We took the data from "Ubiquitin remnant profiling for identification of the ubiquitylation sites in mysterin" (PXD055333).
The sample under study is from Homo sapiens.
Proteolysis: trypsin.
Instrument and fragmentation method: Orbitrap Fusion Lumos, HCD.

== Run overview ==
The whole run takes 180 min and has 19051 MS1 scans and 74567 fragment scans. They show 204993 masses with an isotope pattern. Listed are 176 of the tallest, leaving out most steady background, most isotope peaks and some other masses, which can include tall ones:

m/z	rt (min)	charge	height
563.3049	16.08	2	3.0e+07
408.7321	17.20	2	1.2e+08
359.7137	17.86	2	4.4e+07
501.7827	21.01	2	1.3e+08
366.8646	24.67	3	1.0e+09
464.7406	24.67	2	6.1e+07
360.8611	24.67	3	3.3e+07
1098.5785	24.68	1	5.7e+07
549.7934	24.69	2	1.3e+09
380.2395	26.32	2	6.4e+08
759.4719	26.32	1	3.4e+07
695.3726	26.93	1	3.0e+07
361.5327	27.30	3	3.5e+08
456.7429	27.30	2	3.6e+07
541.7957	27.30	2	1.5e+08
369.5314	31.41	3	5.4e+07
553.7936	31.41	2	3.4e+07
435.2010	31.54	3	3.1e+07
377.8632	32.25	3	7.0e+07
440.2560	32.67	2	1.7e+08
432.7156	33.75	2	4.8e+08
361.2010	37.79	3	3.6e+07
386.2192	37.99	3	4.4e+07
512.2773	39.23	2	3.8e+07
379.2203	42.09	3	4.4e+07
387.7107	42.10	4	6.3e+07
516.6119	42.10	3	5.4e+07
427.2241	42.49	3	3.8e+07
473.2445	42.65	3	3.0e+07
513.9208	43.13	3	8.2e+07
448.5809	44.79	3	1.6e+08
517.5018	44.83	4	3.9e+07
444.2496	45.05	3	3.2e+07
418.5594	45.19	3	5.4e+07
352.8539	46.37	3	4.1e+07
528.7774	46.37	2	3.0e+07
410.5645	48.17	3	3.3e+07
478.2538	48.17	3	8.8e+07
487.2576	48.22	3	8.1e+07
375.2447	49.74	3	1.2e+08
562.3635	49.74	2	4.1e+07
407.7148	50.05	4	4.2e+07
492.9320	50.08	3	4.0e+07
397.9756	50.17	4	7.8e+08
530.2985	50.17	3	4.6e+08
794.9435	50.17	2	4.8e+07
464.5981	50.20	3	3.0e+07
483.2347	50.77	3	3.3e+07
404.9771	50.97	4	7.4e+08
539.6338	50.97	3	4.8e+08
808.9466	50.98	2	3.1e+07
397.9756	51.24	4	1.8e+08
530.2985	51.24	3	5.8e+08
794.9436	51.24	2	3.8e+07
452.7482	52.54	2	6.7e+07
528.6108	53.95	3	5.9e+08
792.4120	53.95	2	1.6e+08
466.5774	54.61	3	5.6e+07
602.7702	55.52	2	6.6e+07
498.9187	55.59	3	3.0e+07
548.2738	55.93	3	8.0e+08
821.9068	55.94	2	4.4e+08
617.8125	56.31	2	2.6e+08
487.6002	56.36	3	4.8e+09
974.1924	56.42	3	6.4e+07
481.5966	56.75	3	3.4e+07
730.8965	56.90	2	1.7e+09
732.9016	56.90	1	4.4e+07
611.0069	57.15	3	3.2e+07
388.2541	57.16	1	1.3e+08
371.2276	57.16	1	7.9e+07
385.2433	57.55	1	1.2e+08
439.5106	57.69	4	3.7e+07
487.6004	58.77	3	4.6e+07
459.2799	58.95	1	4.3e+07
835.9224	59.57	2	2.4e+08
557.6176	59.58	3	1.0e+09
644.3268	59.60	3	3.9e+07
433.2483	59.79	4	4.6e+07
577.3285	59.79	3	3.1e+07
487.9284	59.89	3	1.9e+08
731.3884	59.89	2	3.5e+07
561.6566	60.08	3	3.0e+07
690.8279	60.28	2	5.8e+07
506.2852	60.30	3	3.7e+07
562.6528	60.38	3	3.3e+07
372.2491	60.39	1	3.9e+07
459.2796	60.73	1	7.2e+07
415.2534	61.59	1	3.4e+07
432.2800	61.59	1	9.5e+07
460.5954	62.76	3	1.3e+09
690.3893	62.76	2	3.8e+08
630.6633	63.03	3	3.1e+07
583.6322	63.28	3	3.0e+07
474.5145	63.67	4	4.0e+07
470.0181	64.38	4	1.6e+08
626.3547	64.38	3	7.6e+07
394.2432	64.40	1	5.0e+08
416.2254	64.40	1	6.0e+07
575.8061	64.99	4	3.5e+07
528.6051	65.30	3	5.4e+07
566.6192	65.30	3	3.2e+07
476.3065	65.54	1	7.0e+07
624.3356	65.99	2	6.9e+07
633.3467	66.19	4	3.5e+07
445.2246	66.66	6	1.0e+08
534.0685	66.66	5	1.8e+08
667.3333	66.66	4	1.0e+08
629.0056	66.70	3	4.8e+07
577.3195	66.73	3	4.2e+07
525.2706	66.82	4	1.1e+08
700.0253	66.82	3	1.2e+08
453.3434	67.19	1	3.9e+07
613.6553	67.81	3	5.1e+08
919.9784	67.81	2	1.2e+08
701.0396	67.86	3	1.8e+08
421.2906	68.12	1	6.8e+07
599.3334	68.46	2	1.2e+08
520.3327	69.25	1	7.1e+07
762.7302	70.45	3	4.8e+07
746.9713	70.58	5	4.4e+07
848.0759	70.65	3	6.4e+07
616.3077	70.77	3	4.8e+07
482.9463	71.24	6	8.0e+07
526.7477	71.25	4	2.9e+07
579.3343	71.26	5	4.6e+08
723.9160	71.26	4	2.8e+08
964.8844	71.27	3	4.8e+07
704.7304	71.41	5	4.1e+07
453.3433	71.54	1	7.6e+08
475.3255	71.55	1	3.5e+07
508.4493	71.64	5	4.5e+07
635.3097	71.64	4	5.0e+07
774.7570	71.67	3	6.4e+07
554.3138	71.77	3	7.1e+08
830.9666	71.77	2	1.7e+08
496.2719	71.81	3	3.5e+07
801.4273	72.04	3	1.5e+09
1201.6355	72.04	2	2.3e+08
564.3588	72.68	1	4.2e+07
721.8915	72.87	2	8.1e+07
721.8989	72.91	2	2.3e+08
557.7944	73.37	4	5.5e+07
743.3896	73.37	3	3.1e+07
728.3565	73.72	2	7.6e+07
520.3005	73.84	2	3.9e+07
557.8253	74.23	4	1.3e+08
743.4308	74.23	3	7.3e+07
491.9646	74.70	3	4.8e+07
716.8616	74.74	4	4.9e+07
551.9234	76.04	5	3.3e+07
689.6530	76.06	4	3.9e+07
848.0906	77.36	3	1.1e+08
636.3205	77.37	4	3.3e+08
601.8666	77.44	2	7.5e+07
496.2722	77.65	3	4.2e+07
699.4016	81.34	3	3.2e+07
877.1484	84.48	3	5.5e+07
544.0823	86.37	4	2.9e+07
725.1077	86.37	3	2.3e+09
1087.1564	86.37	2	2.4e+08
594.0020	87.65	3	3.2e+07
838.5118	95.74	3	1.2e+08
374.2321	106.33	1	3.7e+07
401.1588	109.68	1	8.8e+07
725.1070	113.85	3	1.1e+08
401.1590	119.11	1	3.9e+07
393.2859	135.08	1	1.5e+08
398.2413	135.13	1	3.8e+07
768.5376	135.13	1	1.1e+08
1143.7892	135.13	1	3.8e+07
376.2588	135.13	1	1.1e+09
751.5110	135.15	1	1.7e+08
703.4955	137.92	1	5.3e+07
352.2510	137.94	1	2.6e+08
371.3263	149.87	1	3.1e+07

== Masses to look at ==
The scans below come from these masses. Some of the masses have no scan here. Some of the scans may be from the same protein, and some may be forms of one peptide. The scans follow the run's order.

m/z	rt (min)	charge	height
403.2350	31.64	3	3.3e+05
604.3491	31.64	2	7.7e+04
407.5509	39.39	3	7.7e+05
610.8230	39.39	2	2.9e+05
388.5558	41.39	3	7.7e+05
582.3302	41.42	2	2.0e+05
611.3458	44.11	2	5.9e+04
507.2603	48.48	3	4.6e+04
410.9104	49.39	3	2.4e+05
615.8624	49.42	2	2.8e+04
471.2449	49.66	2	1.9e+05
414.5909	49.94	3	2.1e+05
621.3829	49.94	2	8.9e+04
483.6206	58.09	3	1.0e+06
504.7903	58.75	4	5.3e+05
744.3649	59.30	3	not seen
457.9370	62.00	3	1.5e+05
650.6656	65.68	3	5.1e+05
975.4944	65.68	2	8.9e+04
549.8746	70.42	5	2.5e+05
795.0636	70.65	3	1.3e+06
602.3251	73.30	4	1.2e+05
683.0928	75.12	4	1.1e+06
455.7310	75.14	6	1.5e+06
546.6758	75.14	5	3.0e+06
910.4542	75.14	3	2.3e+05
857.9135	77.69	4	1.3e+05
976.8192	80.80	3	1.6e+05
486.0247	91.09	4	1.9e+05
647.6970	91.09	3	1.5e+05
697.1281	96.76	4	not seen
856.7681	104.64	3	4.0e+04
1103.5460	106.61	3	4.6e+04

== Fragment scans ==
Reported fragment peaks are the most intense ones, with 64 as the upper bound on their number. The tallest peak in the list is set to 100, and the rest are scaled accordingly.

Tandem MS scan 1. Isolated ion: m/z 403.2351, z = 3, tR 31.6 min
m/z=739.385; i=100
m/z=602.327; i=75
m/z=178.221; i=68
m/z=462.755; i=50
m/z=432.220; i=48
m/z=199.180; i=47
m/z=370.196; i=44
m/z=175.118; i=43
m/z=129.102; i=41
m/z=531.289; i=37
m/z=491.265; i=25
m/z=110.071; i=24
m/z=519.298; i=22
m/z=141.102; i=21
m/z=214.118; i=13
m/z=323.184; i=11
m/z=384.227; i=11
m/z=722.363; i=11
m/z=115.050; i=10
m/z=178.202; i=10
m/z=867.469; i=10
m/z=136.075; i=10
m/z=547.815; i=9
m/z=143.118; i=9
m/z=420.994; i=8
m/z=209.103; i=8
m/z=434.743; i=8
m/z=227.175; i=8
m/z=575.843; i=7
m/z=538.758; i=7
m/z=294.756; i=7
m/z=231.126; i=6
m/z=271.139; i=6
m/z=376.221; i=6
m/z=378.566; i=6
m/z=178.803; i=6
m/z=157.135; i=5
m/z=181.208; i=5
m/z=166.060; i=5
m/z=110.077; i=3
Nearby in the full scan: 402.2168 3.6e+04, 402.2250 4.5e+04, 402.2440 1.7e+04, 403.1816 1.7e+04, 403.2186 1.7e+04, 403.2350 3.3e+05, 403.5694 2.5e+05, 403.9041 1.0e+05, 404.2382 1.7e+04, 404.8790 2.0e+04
Peptide candidates:
#1 LIK[GG]HAVQER | 99%
Protein: 116 kDa U5 small nuclear ribonucleoprotein component (EFTUD2, Q15029)
Peak annotations:
mz,ion
175.118,y1
432.220,y3
531.289,y4
602.327,y5
739.385,y6
370.196,y6++
491.265,y7++
227.175,b2
722.363,y6-NH3
199.180,a2
209.103,internal HA
110.071,Imm-H

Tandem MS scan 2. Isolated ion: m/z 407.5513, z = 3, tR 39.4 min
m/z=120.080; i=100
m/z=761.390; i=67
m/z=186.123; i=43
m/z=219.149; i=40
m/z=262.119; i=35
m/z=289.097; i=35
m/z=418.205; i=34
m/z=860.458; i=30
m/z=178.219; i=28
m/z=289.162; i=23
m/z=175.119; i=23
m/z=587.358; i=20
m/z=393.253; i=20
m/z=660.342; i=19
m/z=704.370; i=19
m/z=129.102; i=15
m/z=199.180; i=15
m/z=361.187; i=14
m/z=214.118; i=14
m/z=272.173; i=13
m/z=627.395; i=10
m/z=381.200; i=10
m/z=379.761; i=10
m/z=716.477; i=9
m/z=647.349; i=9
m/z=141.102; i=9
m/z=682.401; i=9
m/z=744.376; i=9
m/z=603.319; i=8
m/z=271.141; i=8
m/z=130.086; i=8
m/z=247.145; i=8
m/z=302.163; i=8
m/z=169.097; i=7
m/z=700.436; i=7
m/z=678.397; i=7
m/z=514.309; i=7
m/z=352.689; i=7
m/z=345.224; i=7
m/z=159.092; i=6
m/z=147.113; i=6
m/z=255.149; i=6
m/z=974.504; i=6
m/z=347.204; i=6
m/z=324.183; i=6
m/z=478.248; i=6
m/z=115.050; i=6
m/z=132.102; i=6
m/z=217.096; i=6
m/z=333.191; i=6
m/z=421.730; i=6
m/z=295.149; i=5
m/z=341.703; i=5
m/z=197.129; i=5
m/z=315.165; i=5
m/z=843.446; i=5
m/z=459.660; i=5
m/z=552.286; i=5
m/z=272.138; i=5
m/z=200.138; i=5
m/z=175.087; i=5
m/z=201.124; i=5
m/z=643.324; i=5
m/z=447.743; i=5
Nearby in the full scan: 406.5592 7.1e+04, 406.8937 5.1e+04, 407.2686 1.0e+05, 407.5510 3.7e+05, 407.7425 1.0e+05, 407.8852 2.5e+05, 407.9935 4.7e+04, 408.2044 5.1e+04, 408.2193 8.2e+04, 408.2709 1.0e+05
Peptide candidates:
#1 VFNVTK[GG]ENR | 99%
Protein: Cancer-related nucleoside-triphosphatase (NTPCR, Q9BSD7)
Peak annotations:
mz,ion
175.119,y1
289.162,y2
418.205,y3
660.342,y4
761.390,y5
381.200,y5++
860.458,y6
974.504,y7
247.145,b2
361.187,b3
272.138,y2-NH3
421.730,y6-H2O++
552.286,y8-H2O++
219.149,a2
333.191,a3
186.123,internal NV-CO
201.124,internal VT
214.118,internal NV
262.119,internal FN
315.165,internal NVT
120.080,Imm-F

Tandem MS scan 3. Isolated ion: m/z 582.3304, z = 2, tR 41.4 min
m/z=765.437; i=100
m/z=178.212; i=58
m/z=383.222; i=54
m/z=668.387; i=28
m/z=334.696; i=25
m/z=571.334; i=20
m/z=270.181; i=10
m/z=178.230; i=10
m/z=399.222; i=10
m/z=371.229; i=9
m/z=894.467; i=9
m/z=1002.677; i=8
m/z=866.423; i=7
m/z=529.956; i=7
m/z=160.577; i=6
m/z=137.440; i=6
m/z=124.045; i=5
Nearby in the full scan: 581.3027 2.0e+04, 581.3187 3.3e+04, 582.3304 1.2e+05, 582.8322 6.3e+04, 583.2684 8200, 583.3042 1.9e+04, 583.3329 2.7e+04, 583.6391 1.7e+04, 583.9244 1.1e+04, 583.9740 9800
Peptide candidates:
#1 VGLEPPPGK[GG]R | 90%
Protein: Cancer-related nucleoside-triphosphatase (NTPCR, Q9BSD7)
Peak annotations:
mz,ion
571.334,y4
668.387,y5
334.696,y5++
765.437,y6
383.222,y6++
894.467,y7
270.181,b3
399.222,b4
371.229,a4

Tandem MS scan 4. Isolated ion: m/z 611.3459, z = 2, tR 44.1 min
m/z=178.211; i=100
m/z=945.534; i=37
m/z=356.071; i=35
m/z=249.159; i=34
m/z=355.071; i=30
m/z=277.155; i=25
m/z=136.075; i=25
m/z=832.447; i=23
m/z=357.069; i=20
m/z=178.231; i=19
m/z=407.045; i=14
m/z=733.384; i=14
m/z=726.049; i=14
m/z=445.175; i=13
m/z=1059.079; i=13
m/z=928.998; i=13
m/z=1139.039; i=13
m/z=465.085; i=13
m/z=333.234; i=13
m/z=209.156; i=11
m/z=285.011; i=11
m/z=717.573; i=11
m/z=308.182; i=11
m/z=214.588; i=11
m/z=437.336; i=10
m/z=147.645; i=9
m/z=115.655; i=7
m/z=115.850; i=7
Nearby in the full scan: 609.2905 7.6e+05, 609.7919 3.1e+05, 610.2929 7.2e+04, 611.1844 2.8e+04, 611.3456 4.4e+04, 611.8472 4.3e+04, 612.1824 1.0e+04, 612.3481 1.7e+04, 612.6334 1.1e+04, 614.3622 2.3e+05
Peptide candidates:
#1 YLLVK[GG]DQTK | 50%
#2 YLLVKDQTK[GG] | 40%
Protein: Trophinin (TRO, Q12816)
Peak annotations for the first candidate:
mz,ion
733.384,y5
832.447,y6
945.534,y7
277.155,b2
249.159,a2
136.075,Imm-Y

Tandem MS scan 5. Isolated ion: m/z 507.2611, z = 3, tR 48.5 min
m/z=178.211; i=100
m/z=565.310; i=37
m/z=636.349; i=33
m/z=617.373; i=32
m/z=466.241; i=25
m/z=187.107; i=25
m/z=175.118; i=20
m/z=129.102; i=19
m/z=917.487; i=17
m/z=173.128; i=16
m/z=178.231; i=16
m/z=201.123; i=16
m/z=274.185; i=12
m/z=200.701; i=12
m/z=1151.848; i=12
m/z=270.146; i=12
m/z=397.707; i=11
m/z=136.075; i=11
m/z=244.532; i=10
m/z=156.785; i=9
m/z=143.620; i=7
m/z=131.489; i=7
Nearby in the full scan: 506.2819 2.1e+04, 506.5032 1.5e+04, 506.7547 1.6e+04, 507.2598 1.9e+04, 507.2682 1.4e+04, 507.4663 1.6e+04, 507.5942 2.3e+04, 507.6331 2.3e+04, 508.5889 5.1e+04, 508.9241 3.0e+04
Peptide candidates:
#1 KDPK[GG]DWAVQYR | 80%
#2 K[GG]DPKDWAVQYR | 5%
Protein: Trophinin (TRO, Q12816)
Peak annotations for the first candidate:
mz,ion
175.118,y1
466.241,y3
565.310,y4
636.349,y5
136.075,Imm-Y

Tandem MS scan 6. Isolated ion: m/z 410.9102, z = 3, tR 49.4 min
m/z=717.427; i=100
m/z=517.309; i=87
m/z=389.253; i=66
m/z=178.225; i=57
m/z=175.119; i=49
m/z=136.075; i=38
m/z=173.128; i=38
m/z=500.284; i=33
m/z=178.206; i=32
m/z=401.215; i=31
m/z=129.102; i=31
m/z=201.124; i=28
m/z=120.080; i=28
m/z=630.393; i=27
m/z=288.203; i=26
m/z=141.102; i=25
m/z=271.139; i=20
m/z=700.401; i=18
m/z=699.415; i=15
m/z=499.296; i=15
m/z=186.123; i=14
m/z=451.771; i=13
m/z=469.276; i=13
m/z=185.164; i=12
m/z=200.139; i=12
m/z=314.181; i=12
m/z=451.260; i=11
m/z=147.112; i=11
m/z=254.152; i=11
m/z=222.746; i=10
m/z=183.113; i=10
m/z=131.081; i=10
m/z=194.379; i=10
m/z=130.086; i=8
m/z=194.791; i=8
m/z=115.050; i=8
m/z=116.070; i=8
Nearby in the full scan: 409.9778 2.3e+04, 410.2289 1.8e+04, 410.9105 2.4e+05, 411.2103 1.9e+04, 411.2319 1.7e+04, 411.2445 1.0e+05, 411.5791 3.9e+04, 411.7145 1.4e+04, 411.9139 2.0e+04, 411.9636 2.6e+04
Peptide candidates:
#1 LSAK[GG]SLQTLR | 99%
Protein: Protein zer-1 homolog (ZER1, Q7Z7L7)
Peak annotations:
mz,ion
175.119,y1
288.203,y2
389.253,y3
517.309,y4
630.393,y5
717.427,y6
201.124,b2
186.123,y3-H2O++
499.296,y4-H2O
500.284,y4-NH3
699.415,y6-H2O
700.401,y6-NH3
183.113,b2-H2O
254.152,b3-H2O
173.128,a2
314.181,internal AK[GG]
401.215,internal SAK[GG]

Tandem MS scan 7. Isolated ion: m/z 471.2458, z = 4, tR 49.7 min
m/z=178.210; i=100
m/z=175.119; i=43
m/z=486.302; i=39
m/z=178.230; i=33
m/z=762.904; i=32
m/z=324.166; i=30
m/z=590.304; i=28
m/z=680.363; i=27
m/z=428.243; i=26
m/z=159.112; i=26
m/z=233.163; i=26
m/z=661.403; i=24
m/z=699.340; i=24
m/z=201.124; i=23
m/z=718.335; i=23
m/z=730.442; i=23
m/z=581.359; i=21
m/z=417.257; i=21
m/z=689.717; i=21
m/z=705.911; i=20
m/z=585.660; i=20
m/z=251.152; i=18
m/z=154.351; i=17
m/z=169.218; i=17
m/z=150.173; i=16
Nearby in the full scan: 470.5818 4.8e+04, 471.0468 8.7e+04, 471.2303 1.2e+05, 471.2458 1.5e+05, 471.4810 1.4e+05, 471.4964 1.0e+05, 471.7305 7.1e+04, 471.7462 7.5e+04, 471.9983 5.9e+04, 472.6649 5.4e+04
Peptide candidates: not identified

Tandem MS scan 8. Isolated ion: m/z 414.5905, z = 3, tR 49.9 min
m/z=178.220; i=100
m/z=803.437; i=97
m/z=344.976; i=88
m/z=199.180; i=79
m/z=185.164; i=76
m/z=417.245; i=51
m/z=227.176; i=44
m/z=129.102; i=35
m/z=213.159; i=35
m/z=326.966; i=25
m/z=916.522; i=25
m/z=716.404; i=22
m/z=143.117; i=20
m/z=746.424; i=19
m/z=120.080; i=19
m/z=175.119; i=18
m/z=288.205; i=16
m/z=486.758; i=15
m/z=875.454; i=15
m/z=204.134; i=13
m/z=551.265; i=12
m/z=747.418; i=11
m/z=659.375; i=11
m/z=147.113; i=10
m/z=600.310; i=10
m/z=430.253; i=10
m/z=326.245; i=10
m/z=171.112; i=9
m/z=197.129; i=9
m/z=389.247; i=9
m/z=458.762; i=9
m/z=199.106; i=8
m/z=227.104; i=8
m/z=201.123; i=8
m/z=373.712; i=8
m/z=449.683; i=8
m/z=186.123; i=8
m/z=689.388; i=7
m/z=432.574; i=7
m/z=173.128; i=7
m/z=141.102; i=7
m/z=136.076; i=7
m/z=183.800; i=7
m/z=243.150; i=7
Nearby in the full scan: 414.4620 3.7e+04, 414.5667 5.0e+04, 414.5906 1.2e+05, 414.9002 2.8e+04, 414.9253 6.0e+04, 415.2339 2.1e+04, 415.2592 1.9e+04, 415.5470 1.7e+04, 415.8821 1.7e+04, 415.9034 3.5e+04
Peptide candidates:
#1 ILVLSGK[GG]GGVGK | 99%
Protein: Cytosolic Fe-S cluster assembly factor NUBP2 (NUBP2, Q9Y5Y2) (or a close relative)
Peak annotations:
mz,ion
147.113,y1
204.134,y2
417.245,y5
716.404,y7
803.437,y8
916.522,y9
458.762,y9++
227.176,b2
326.245,b3
129.102,y1-H2O
186.123,y2-H2O
199.180,a2

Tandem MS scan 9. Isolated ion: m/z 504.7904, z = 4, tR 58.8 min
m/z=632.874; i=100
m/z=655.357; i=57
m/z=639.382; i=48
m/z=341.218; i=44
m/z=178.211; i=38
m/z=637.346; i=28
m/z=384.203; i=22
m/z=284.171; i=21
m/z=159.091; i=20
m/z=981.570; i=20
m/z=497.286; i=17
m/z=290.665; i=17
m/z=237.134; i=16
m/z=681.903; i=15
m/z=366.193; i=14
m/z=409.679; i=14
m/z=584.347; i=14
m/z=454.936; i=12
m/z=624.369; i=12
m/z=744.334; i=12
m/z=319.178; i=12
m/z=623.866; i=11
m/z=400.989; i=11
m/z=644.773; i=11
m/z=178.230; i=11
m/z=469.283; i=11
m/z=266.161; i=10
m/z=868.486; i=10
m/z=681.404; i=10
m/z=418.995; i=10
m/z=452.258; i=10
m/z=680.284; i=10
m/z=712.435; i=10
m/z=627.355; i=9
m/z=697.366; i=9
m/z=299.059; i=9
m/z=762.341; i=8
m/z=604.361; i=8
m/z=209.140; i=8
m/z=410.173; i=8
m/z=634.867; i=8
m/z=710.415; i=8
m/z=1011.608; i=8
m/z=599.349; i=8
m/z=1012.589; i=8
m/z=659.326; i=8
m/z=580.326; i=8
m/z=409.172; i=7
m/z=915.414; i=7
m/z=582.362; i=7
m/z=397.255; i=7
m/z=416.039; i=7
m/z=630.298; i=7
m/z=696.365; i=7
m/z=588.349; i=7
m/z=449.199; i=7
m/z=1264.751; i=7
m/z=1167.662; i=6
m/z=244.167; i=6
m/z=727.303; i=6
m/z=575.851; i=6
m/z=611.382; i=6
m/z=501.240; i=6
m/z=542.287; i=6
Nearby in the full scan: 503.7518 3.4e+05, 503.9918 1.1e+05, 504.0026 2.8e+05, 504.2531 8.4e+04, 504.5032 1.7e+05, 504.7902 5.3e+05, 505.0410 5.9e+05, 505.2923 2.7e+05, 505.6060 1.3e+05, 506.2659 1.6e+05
Peptide candidates:
#1 HVFLTGPPGVGK[GG]TTLIHK | 99%
Protein: Cancer-related nucleoside-triphosphatase (NTPCR, Q9BSD7)
Peak annotations:
mz,ion
284.171,y2
397.255,y3
611.382,y5
712.435,y6
1011.608,y8
584.347,y10++
1264.751,y11
632.874,y11++
681.404,y12++
237.134,b2
384.203,b3
497.286,b4
655.357,b6
266.161,y2-H2O
469.283,y7-NH3++
623.866,y11-H2O++
366.193,b3-H2O
580.326,b5-H2O
290.665,b5-H2O++
637.346,b6-H2O
319.178,b6-H2O++
209.140,a2
624.369,y11-H2O++ M+1
681.903,y12++ M+1

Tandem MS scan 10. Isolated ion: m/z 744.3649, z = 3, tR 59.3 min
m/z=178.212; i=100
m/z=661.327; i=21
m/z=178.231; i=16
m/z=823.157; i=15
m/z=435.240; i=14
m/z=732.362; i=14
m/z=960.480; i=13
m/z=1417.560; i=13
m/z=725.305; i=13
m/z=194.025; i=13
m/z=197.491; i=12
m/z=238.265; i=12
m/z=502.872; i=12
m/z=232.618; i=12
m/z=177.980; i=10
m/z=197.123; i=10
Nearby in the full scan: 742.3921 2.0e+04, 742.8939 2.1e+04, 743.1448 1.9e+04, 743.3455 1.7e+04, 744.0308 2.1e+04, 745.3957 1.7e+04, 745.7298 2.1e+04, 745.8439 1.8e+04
Peptide candidates:
#1 K[GG]YSDYIKGSNLDAPEPYR selected as M+1 | 35%
#2 KYSDYIK[GG]GSNLDAPEPYR selected as M+1 | 20%
Protein: DNA (cytosine-5)-methyltransferase 1 (DNMT1, P26358), if the peptide is right
Peak annotations for the first candidate:
mz,ion
435.240,y3
661.327,y5
732.362,y6
960.480,y8

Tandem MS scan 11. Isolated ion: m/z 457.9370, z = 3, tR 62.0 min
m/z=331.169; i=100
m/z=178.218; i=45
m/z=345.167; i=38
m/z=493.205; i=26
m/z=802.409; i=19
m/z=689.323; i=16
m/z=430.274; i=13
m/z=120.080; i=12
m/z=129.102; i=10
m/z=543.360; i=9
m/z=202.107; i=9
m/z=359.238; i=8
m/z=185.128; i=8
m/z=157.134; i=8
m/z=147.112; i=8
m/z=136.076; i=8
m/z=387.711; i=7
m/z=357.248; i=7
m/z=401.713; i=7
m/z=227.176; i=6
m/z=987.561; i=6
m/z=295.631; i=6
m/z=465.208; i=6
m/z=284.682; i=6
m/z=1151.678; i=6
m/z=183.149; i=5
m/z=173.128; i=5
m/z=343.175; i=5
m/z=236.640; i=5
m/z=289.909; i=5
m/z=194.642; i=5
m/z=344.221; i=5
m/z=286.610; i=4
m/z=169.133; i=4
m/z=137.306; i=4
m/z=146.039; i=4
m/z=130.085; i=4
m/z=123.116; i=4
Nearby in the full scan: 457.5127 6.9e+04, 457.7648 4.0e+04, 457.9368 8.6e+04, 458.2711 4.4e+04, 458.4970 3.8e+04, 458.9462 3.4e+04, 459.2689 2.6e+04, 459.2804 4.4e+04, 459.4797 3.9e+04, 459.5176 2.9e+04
Peptide candidates:
#1 LALSSDK[GG]IAALR | 90%
Protein: COMM domain-containing protein 8 (COMMD8, Q9NX08)
Peak annotations:
mz,ion
359.238,y3
430.274,y4
543.360,y5
987.561,y8
185.128,b2
157.134,a2

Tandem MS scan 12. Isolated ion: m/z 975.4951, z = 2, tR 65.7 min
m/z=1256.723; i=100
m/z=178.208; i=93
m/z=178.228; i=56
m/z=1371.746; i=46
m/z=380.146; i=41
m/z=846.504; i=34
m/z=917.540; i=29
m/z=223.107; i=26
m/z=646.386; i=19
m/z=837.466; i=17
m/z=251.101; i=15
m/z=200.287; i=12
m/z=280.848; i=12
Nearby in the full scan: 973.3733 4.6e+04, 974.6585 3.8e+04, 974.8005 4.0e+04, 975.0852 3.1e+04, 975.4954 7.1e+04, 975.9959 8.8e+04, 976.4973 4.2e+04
Peptide candidates:
#1 SYEAQDPEIASLSGK[GG]LK | 85%
#2 SYEAQDPEIASLSGKLK[GG] | 5%
Protein: Protein C10 (C12orf57, Q99622)
Peak annotations for the first candidate:
mz,ion
646.386,y5
846.504,y7
917.540,y8
1256.723,y11
1371.746,y12
251.101,b2
380.146,b3
223.107,a2

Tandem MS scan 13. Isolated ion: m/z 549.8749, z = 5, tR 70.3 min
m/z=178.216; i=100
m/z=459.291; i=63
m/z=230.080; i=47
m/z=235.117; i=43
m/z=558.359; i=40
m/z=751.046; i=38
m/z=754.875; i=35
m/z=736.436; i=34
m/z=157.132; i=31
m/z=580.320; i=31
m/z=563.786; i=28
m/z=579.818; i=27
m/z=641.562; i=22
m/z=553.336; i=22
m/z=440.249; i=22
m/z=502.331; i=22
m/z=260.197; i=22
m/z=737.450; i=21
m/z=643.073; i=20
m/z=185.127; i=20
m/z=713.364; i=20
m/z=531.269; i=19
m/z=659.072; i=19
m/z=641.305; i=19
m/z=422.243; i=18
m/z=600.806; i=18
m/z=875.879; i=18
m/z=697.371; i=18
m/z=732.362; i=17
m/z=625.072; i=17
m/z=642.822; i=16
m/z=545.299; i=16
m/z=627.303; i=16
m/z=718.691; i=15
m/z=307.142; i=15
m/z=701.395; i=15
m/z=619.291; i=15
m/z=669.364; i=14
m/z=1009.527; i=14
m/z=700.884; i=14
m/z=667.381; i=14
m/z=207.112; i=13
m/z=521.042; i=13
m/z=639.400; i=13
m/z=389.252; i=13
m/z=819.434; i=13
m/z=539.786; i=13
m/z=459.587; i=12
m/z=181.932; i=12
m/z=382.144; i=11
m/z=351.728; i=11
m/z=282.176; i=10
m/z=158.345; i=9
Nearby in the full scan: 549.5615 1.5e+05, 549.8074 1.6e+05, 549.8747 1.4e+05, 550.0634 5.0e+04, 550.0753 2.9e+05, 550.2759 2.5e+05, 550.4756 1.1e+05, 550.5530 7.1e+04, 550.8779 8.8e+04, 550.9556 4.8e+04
Peptide candidates:
#1 LAYM[Oxidation]PHTFFIGDHANMFPHLK[GG]K | 70%
#2 LAYMPHTFFIGDHANM[Oxidation]FPHLK[GG]K | 10%
#3 LAYM[Oxidation]PHTFFIGDHANMFPHLKK[GG] | 5%
Protein: UDP-N-acetylglucosamine--peptide N-acetylglucosaminyltransferase 110 kDa subunit (OGT, O15294)
Peak annotations for the first candidate:
mz,ion
389.252,y2
502.331,y3
639.400,y4
736.436,y5
754.875,y12++
718.691,y17+++
751.046,y18+++
185.127,b2
157.132,a2

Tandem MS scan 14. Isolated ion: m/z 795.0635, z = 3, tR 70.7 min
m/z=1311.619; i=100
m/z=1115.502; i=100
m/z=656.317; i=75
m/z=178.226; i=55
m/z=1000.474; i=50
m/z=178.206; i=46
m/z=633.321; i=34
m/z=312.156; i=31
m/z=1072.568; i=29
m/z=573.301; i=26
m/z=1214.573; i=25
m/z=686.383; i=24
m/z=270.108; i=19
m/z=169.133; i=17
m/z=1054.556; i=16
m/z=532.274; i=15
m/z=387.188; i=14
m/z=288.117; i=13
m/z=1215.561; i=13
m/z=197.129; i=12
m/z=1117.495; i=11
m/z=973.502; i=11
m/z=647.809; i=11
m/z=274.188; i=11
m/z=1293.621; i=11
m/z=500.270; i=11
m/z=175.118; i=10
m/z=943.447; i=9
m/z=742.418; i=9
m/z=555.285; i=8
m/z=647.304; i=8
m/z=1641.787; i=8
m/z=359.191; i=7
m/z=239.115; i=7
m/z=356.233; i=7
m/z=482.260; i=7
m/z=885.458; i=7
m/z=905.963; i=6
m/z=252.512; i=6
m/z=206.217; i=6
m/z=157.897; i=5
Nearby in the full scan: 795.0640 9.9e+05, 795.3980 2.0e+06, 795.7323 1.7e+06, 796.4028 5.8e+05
Peptide candidates:
#1 ASEVLK[GG]SSGVPVDGFYTEEVR | 99%
Protein: Cancer-related nucleoside-triphosphatase (NTPCR, Q9BSD7)
Peak annotations:
mz,ion
175.118,y1
274.188,y2
532.274,y4
633.321,y5
943.447,y7
1000.474,y8
1115.502,y9
1214.573,y10
1311.619,y11
656.317,y11++
1641.787,y15
288.117,b3
387.188,b4
500.270,b5
742.418,b6
973.502,b9
1072.568,b10
1293.621,y11-H2O
647.304,y11-H2O++
647.809,y11-NH3++
270.108,b3-H2O
482.260,b5-H2O
1054.556,b10-H2O
359.191,a4
169.133,internal VP-CO
197.129,internal VP
312.156,internal PVD

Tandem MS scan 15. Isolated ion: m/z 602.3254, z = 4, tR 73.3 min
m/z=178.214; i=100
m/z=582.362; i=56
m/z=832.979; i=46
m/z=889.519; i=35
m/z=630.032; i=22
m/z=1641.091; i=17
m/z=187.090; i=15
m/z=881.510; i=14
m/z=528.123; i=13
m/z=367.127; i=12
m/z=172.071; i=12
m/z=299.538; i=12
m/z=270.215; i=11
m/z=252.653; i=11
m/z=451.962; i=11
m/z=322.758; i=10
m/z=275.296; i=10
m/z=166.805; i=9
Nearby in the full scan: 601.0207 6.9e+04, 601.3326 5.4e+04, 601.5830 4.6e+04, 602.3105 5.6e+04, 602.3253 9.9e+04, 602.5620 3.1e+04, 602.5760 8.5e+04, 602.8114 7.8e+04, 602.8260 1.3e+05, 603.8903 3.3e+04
Peptide candidates:
#1 GNEEAQIFRPLK[GG]FNTTSVIK | 45%
#2 GNEEAQIFRPLKFNTTSVIK[GG] | 15%
Protein: 116 kDa U5 small nuclear ribonucleoprotein component (EFTUD2, Q15029), if the peptide is right
Peak annotations for the first candidate:
mz,ion
832.979,y13++
889.519,y14++
172.071,b2

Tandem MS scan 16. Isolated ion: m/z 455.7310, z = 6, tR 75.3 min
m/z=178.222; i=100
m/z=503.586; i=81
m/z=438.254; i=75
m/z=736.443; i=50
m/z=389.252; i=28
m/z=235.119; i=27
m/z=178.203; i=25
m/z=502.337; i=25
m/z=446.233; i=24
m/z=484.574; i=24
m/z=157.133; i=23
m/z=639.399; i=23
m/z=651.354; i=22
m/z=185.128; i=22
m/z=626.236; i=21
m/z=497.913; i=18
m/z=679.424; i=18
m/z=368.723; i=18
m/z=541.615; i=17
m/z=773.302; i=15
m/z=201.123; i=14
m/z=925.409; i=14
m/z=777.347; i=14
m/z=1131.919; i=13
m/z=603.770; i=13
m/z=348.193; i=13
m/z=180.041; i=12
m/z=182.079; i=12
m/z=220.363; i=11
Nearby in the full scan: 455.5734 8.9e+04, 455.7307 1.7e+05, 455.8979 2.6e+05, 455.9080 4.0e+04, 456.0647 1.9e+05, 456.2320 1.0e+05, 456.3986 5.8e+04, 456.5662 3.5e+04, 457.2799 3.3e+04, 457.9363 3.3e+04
Peptide candidates:
#1 LAYMPHTFFIGDHANMFPHLK[GG]K | 85%
Protein: UDP-N-acetylglucosamine--peptide N-acetylglucosaminyltransferase 110 kDa subunit (OGT, O15294)
Peak annotations:
mz,ion
389.252,y2
502.337,y3
639.399,y4
736.443,y5
368.723,y5++
446.233,y10+++
484.574,y11+++
503.586,y12+++
185.128,b2
348.193,b3
157.133,a2
235.119,internal PH

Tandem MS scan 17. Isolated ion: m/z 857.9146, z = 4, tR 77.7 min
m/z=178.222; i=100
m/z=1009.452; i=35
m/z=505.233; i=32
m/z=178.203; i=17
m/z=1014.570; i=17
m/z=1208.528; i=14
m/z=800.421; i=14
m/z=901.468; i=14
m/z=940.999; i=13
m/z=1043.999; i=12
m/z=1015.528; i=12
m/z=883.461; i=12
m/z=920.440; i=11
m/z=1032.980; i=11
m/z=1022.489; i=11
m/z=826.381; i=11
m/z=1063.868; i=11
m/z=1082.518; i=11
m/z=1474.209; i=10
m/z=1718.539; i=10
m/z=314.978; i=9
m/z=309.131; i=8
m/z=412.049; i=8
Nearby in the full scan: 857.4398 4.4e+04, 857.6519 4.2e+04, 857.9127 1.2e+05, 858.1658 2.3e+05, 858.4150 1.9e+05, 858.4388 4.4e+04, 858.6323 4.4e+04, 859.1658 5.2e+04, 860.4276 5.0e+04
Peptide candidates:
#1 GTAERTLATLSENNMEAKFLGNAPC[Carbamidomethyl]GHYTFK | 60%
Protein: Large ribosomal subunit protein mL46 (MRPL46, Q9H2W6), if the peptide is right
Peak annotations:
mz,ion
1009.452,y8
505.233,y8++
920.440,y16++
800.421,b8
901.468,b9
883.461,b9-H2O

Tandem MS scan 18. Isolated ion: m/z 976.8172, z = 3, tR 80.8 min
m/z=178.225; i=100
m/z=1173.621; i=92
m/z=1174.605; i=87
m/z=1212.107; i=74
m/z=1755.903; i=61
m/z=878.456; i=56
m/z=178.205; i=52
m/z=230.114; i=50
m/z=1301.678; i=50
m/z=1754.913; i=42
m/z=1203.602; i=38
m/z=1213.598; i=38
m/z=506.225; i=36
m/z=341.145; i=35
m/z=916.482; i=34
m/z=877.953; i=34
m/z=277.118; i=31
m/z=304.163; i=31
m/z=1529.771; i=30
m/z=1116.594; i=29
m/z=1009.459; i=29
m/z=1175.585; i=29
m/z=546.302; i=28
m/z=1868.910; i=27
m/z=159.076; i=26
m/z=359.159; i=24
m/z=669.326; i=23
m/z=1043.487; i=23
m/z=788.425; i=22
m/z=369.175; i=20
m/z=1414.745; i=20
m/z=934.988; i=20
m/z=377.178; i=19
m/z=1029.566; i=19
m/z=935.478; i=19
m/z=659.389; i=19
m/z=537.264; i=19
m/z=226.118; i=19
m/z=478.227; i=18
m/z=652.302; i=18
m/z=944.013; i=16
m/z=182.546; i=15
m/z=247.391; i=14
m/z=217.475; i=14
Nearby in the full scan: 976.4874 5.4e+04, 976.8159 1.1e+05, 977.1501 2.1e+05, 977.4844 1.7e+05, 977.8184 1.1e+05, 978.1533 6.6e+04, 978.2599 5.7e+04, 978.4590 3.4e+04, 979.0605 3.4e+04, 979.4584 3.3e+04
Peptide candidates:
#1 TGAFEPAEASVNPQDLQGSLQELK[GG]ER | 99%
Protein: Notchless protein homolog 1 (NLE1, Q9NVX2)
Peak annotations:
mz,ion
304.163,y2
546.302,y3
659.389,y4
788.425,y5
916.482,y6
1029.566,y7
1116.594,y8
1173.621,y9
1301.678,y10
1414.745,y11
1529.771,y12
1754.913,y14
877.953,y14++
1868.910,y15
934.988,y15++
1212.107,y21++
159.076,b2
230.114,b3
377.178,b4
506.225,b5
1203.602,y21-NH3++
478.227,a5
226.118,internal PQ
277.118,internal FE
341.145,internal PQD
369.175,internal PAEA
878.456,y14++ M+1
1755.903,y14 M+1

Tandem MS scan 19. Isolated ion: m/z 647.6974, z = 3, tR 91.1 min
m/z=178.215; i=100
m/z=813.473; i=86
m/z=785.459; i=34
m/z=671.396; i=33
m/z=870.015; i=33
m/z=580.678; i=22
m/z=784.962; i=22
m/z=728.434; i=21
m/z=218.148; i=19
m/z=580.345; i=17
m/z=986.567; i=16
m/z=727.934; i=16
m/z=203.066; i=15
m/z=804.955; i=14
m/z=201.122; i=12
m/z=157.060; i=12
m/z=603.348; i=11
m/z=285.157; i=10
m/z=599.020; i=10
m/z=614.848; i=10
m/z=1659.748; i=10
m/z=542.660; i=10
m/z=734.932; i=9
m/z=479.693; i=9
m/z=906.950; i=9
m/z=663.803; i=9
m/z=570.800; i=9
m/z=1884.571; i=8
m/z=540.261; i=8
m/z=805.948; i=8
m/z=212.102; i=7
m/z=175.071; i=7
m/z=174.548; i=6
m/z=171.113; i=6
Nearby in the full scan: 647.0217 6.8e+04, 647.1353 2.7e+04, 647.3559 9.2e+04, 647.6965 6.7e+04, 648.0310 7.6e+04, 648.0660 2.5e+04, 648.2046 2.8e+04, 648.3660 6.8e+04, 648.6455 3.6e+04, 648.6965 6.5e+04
Peptide candidates:
#1 SDLGNLLK[GG]ALGRLEEAK | 98%
Protein: UDP-N-acetylglucosamine--peptide N-acetylglucosaminyltransferase 110 kDa subunit (OGT, O15294)
Peak annotations:
mz,ion
218.148,y2
986.567,y9
614.848,y10++
671.396,y11++
727.934,y12++
784.962,y13++
813.473,y14++
870.015,y15++
580.345,y15+++
203.066,b2
201.122,y2-NH3
804.955,y14-NH3++
175.071,a2
171.113,internal LG
285.157,internal LGN
580.678,y15+++ M+1
728.434,y12++ M+1
785.459,y13++ M+1

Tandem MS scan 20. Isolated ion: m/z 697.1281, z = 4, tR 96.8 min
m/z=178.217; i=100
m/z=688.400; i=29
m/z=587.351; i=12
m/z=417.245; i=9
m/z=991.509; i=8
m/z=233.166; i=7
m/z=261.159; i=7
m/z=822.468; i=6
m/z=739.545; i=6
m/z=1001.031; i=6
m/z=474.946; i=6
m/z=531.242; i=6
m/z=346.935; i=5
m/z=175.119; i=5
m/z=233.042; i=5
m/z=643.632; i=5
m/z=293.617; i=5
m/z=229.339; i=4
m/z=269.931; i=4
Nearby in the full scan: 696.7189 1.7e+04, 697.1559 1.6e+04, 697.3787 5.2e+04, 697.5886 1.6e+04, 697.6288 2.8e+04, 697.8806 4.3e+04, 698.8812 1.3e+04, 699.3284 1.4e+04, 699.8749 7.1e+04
Peptide candidates:
#1 FLALK[GG]QTPDFHTVIGDTVTGLLER | 60%
Protein: Nucleolar protein 11 (NOL11, Q9H8H0), if the peptide is right
Peak annotations:
mz,ion
175.119,y1
417.245,y3
587.351,y5
688.400,y6
261.159,b2
991.509,b17-NH3++
233.166,a2

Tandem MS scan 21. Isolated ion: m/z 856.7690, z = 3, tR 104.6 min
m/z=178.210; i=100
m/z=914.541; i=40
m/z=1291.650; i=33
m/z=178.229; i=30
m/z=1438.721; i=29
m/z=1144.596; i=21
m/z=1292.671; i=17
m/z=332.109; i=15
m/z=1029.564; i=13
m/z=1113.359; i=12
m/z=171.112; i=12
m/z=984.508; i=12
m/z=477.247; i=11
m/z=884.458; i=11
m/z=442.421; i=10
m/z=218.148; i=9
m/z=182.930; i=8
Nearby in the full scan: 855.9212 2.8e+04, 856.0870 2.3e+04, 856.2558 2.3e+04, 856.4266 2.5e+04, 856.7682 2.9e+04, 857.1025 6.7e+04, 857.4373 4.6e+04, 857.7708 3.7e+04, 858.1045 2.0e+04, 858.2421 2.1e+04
Peptide candidates:
#1 GLSEDVSISK[GG]FFDDPMLLELAK | 90%
Protein: 116 kDa U5 small nuclear ribonucleoprotein component (EFTUD2, Q15029)
Peak annotations:
mz,ion
218.148,y2
914.541,y8
1029.564,y9
1144.596,y10
1291.650,y11
1438.721,y12
884.458,y14++
984.508,y16++
171.112,b2
332.109,internal SED
477.247,internal SK[GG]F

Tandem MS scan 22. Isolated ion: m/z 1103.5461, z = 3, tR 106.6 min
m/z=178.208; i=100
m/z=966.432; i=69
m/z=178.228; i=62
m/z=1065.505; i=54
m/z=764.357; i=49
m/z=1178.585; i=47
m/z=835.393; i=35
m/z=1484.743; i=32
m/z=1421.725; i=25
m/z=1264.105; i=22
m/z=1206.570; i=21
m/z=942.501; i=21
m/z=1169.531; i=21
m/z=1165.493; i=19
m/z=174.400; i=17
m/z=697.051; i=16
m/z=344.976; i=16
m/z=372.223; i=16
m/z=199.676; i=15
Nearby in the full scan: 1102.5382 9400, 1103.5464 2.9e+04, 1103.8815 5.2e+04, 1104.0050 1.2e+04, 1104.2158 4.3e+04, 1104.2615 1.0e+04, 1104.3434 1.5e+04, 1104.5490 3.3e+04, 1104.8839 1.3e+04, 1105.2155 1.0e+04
Peptide candidates:
#1 LNNPGSTVFTEDC[Carbamidomethyl]NILLK[GG]LVMAGETTNSR | 60%
Protein: DNA (cytosine-5)-methyltransferase 1 (DNMT1, P26358), if the peptide is right
Peak annotations:
mz,ion
764.357,y7
835.393,y8
966.432,y9
1065.505,y10
1178.585,y11

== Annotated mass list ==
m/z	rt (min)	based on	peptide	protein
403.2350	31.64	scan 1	LIK[GG]HAVQER	EFTUD2
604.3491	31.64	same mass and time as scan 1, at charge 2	LIK[GG]HAVQER	EFTUD2
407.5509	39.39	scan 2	VFNVTK[GG]ENR	NTPCR
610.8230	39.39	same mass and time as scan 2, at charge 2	VFNVTK[GG]ENR	NTPCR
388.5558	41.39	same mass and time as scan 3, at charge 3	VGLEPPPGK[GG]R	NTPCR
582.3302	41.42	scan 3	VGLEPPPGK[GG]R	NTPCR
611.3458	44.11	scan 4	YLLVK[GG]DQTK (site uncertain)	TRO
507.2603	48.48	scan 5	KDPK[GG]DWAVQYR (site uncertain)	TRO
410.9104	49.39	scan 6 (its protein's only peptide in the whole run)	LSAK[GG]SLQTLR	ZER1 (rests on one peptide)
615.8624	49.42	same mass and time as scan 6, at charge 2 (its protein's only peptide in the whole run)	LSAK[GG]SLQTLR	ZER1 (rests on one peptide)
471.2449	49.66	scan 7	not assigned	-
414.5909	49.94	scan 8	ILVLSGK[GG]GGVGK	NUBP2 (or a close relative)
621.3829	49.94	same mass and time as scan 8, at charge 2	ILVLSGK[GG]GGVGK	NUBP2 (or a close relative)
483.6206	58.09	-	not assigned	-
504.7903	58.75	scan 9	HVFLTGPPGVGK[GG]TTLIHK	NTPCR
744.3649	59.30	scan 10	K[GG]YSDYIKGSNLDAPEPYR selected as M+1 (only a guess)	DNMT1, if the peptide is right
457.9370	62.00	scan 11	LALSSDK[GG]IAALR	COMMD8
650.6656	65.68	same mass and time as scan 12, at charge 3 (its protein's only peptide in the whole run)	SYEAQDPEIASLSGK[GG]LK (site uncertain)	C12orf57 (rests on one peptide)
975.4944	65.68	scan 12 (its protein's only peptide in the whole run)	SYEAQDPEIASLSGK[GG]LK (site uncertain)	C12orf57 (rests on one peptide)
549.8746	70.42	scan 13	LAYM[Oxidation]PHTFFIGDHANMFPHLK[GG]K (site uncertain)	OGT
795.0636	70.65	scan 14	ASEVLK[GG]SSGVPVDGFYTEEVR	NTPCR
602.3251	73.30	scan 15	GNEEAQIFRPLK[GG]FNTTSVIK (only a guess)	EFTUD2, if the peptide is right
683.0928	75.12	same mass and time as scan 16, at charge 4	LAYMPHTFFIGDHANMFPHLK[GG]K	OGT
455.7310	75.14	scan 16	LAYMPHTFFIGDHANMFPHLK[GG]K	OGT
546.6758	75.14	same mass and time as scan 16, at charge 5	LAYMPHTFFIGDHANMFPHLK[GG]K	OGT
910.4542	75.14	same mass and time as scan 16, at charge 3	LAYMPHTFFIGDHANMFPHLK[GG]K	OGT
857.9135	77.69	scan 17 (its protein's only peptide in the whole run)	GTAERTLATLSENNMEAKFLGNAPC[Carbamidomethyl]GHYTFK (uncertain)	MRPL46, if the peptide is right (rests on one peptide)
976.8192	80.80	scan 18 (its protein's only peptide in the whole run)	TGAFEPAEASVNPQDLQGSLQELK[GG]ER	NLE1 (rests on one peptide)
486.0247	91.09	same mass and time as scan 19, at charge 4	SDLGNLLK[GG]ALGRLEEAK	OGT
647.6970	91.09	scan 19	SDLGNLLK[GG]ALGRLEEAK	OGT
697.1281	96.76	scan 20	FLALK[GG]QTPDFHTVIGDTVTGLLER (uncertain)	NOL11, if the peptide is right
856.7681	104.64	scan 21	GLSEDVSISK[GG]FFDDPMLLELAK	EFTUD2
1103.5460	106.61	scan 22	LNNPGSTVFTEDC[Carbamidomethyl]NILLK[GG]LVMAGETTNSR (uncertain)	DNMT1, if the peptide is right

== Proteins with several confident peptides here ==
- Scans 1 and 21: 2 peptides of 116 kDa U5 small nuclear ribonucleoprotein component (EFTUD2, Q15029). These scans cover residues 242-250 and 942-963 of its 972 residues. Scan 15 may belong here too.
- Scans 2, 3, 9 and 14: 4 peptides of Cancer-related nucleoside-triphosphatase (NTPCR, Q9BSD7). These scans cover residues 4-42, 65-74 and 166-174 of its 190 residues.
- Scans 4 and 5: 2 peptides of Trophinin (TRO, Q12816). These scans cover residues 454-462 and 630-640 of its 1431 residues.
- Scans 13, 16 and 19: 2 peptides of UDP-N-acetylglucosamine--peptide N-acetylglucosaminyltransferase 110 kDa subunit (OGT, O15294). These scans cover residues 161-177 and 696-717 of its 1046 residues.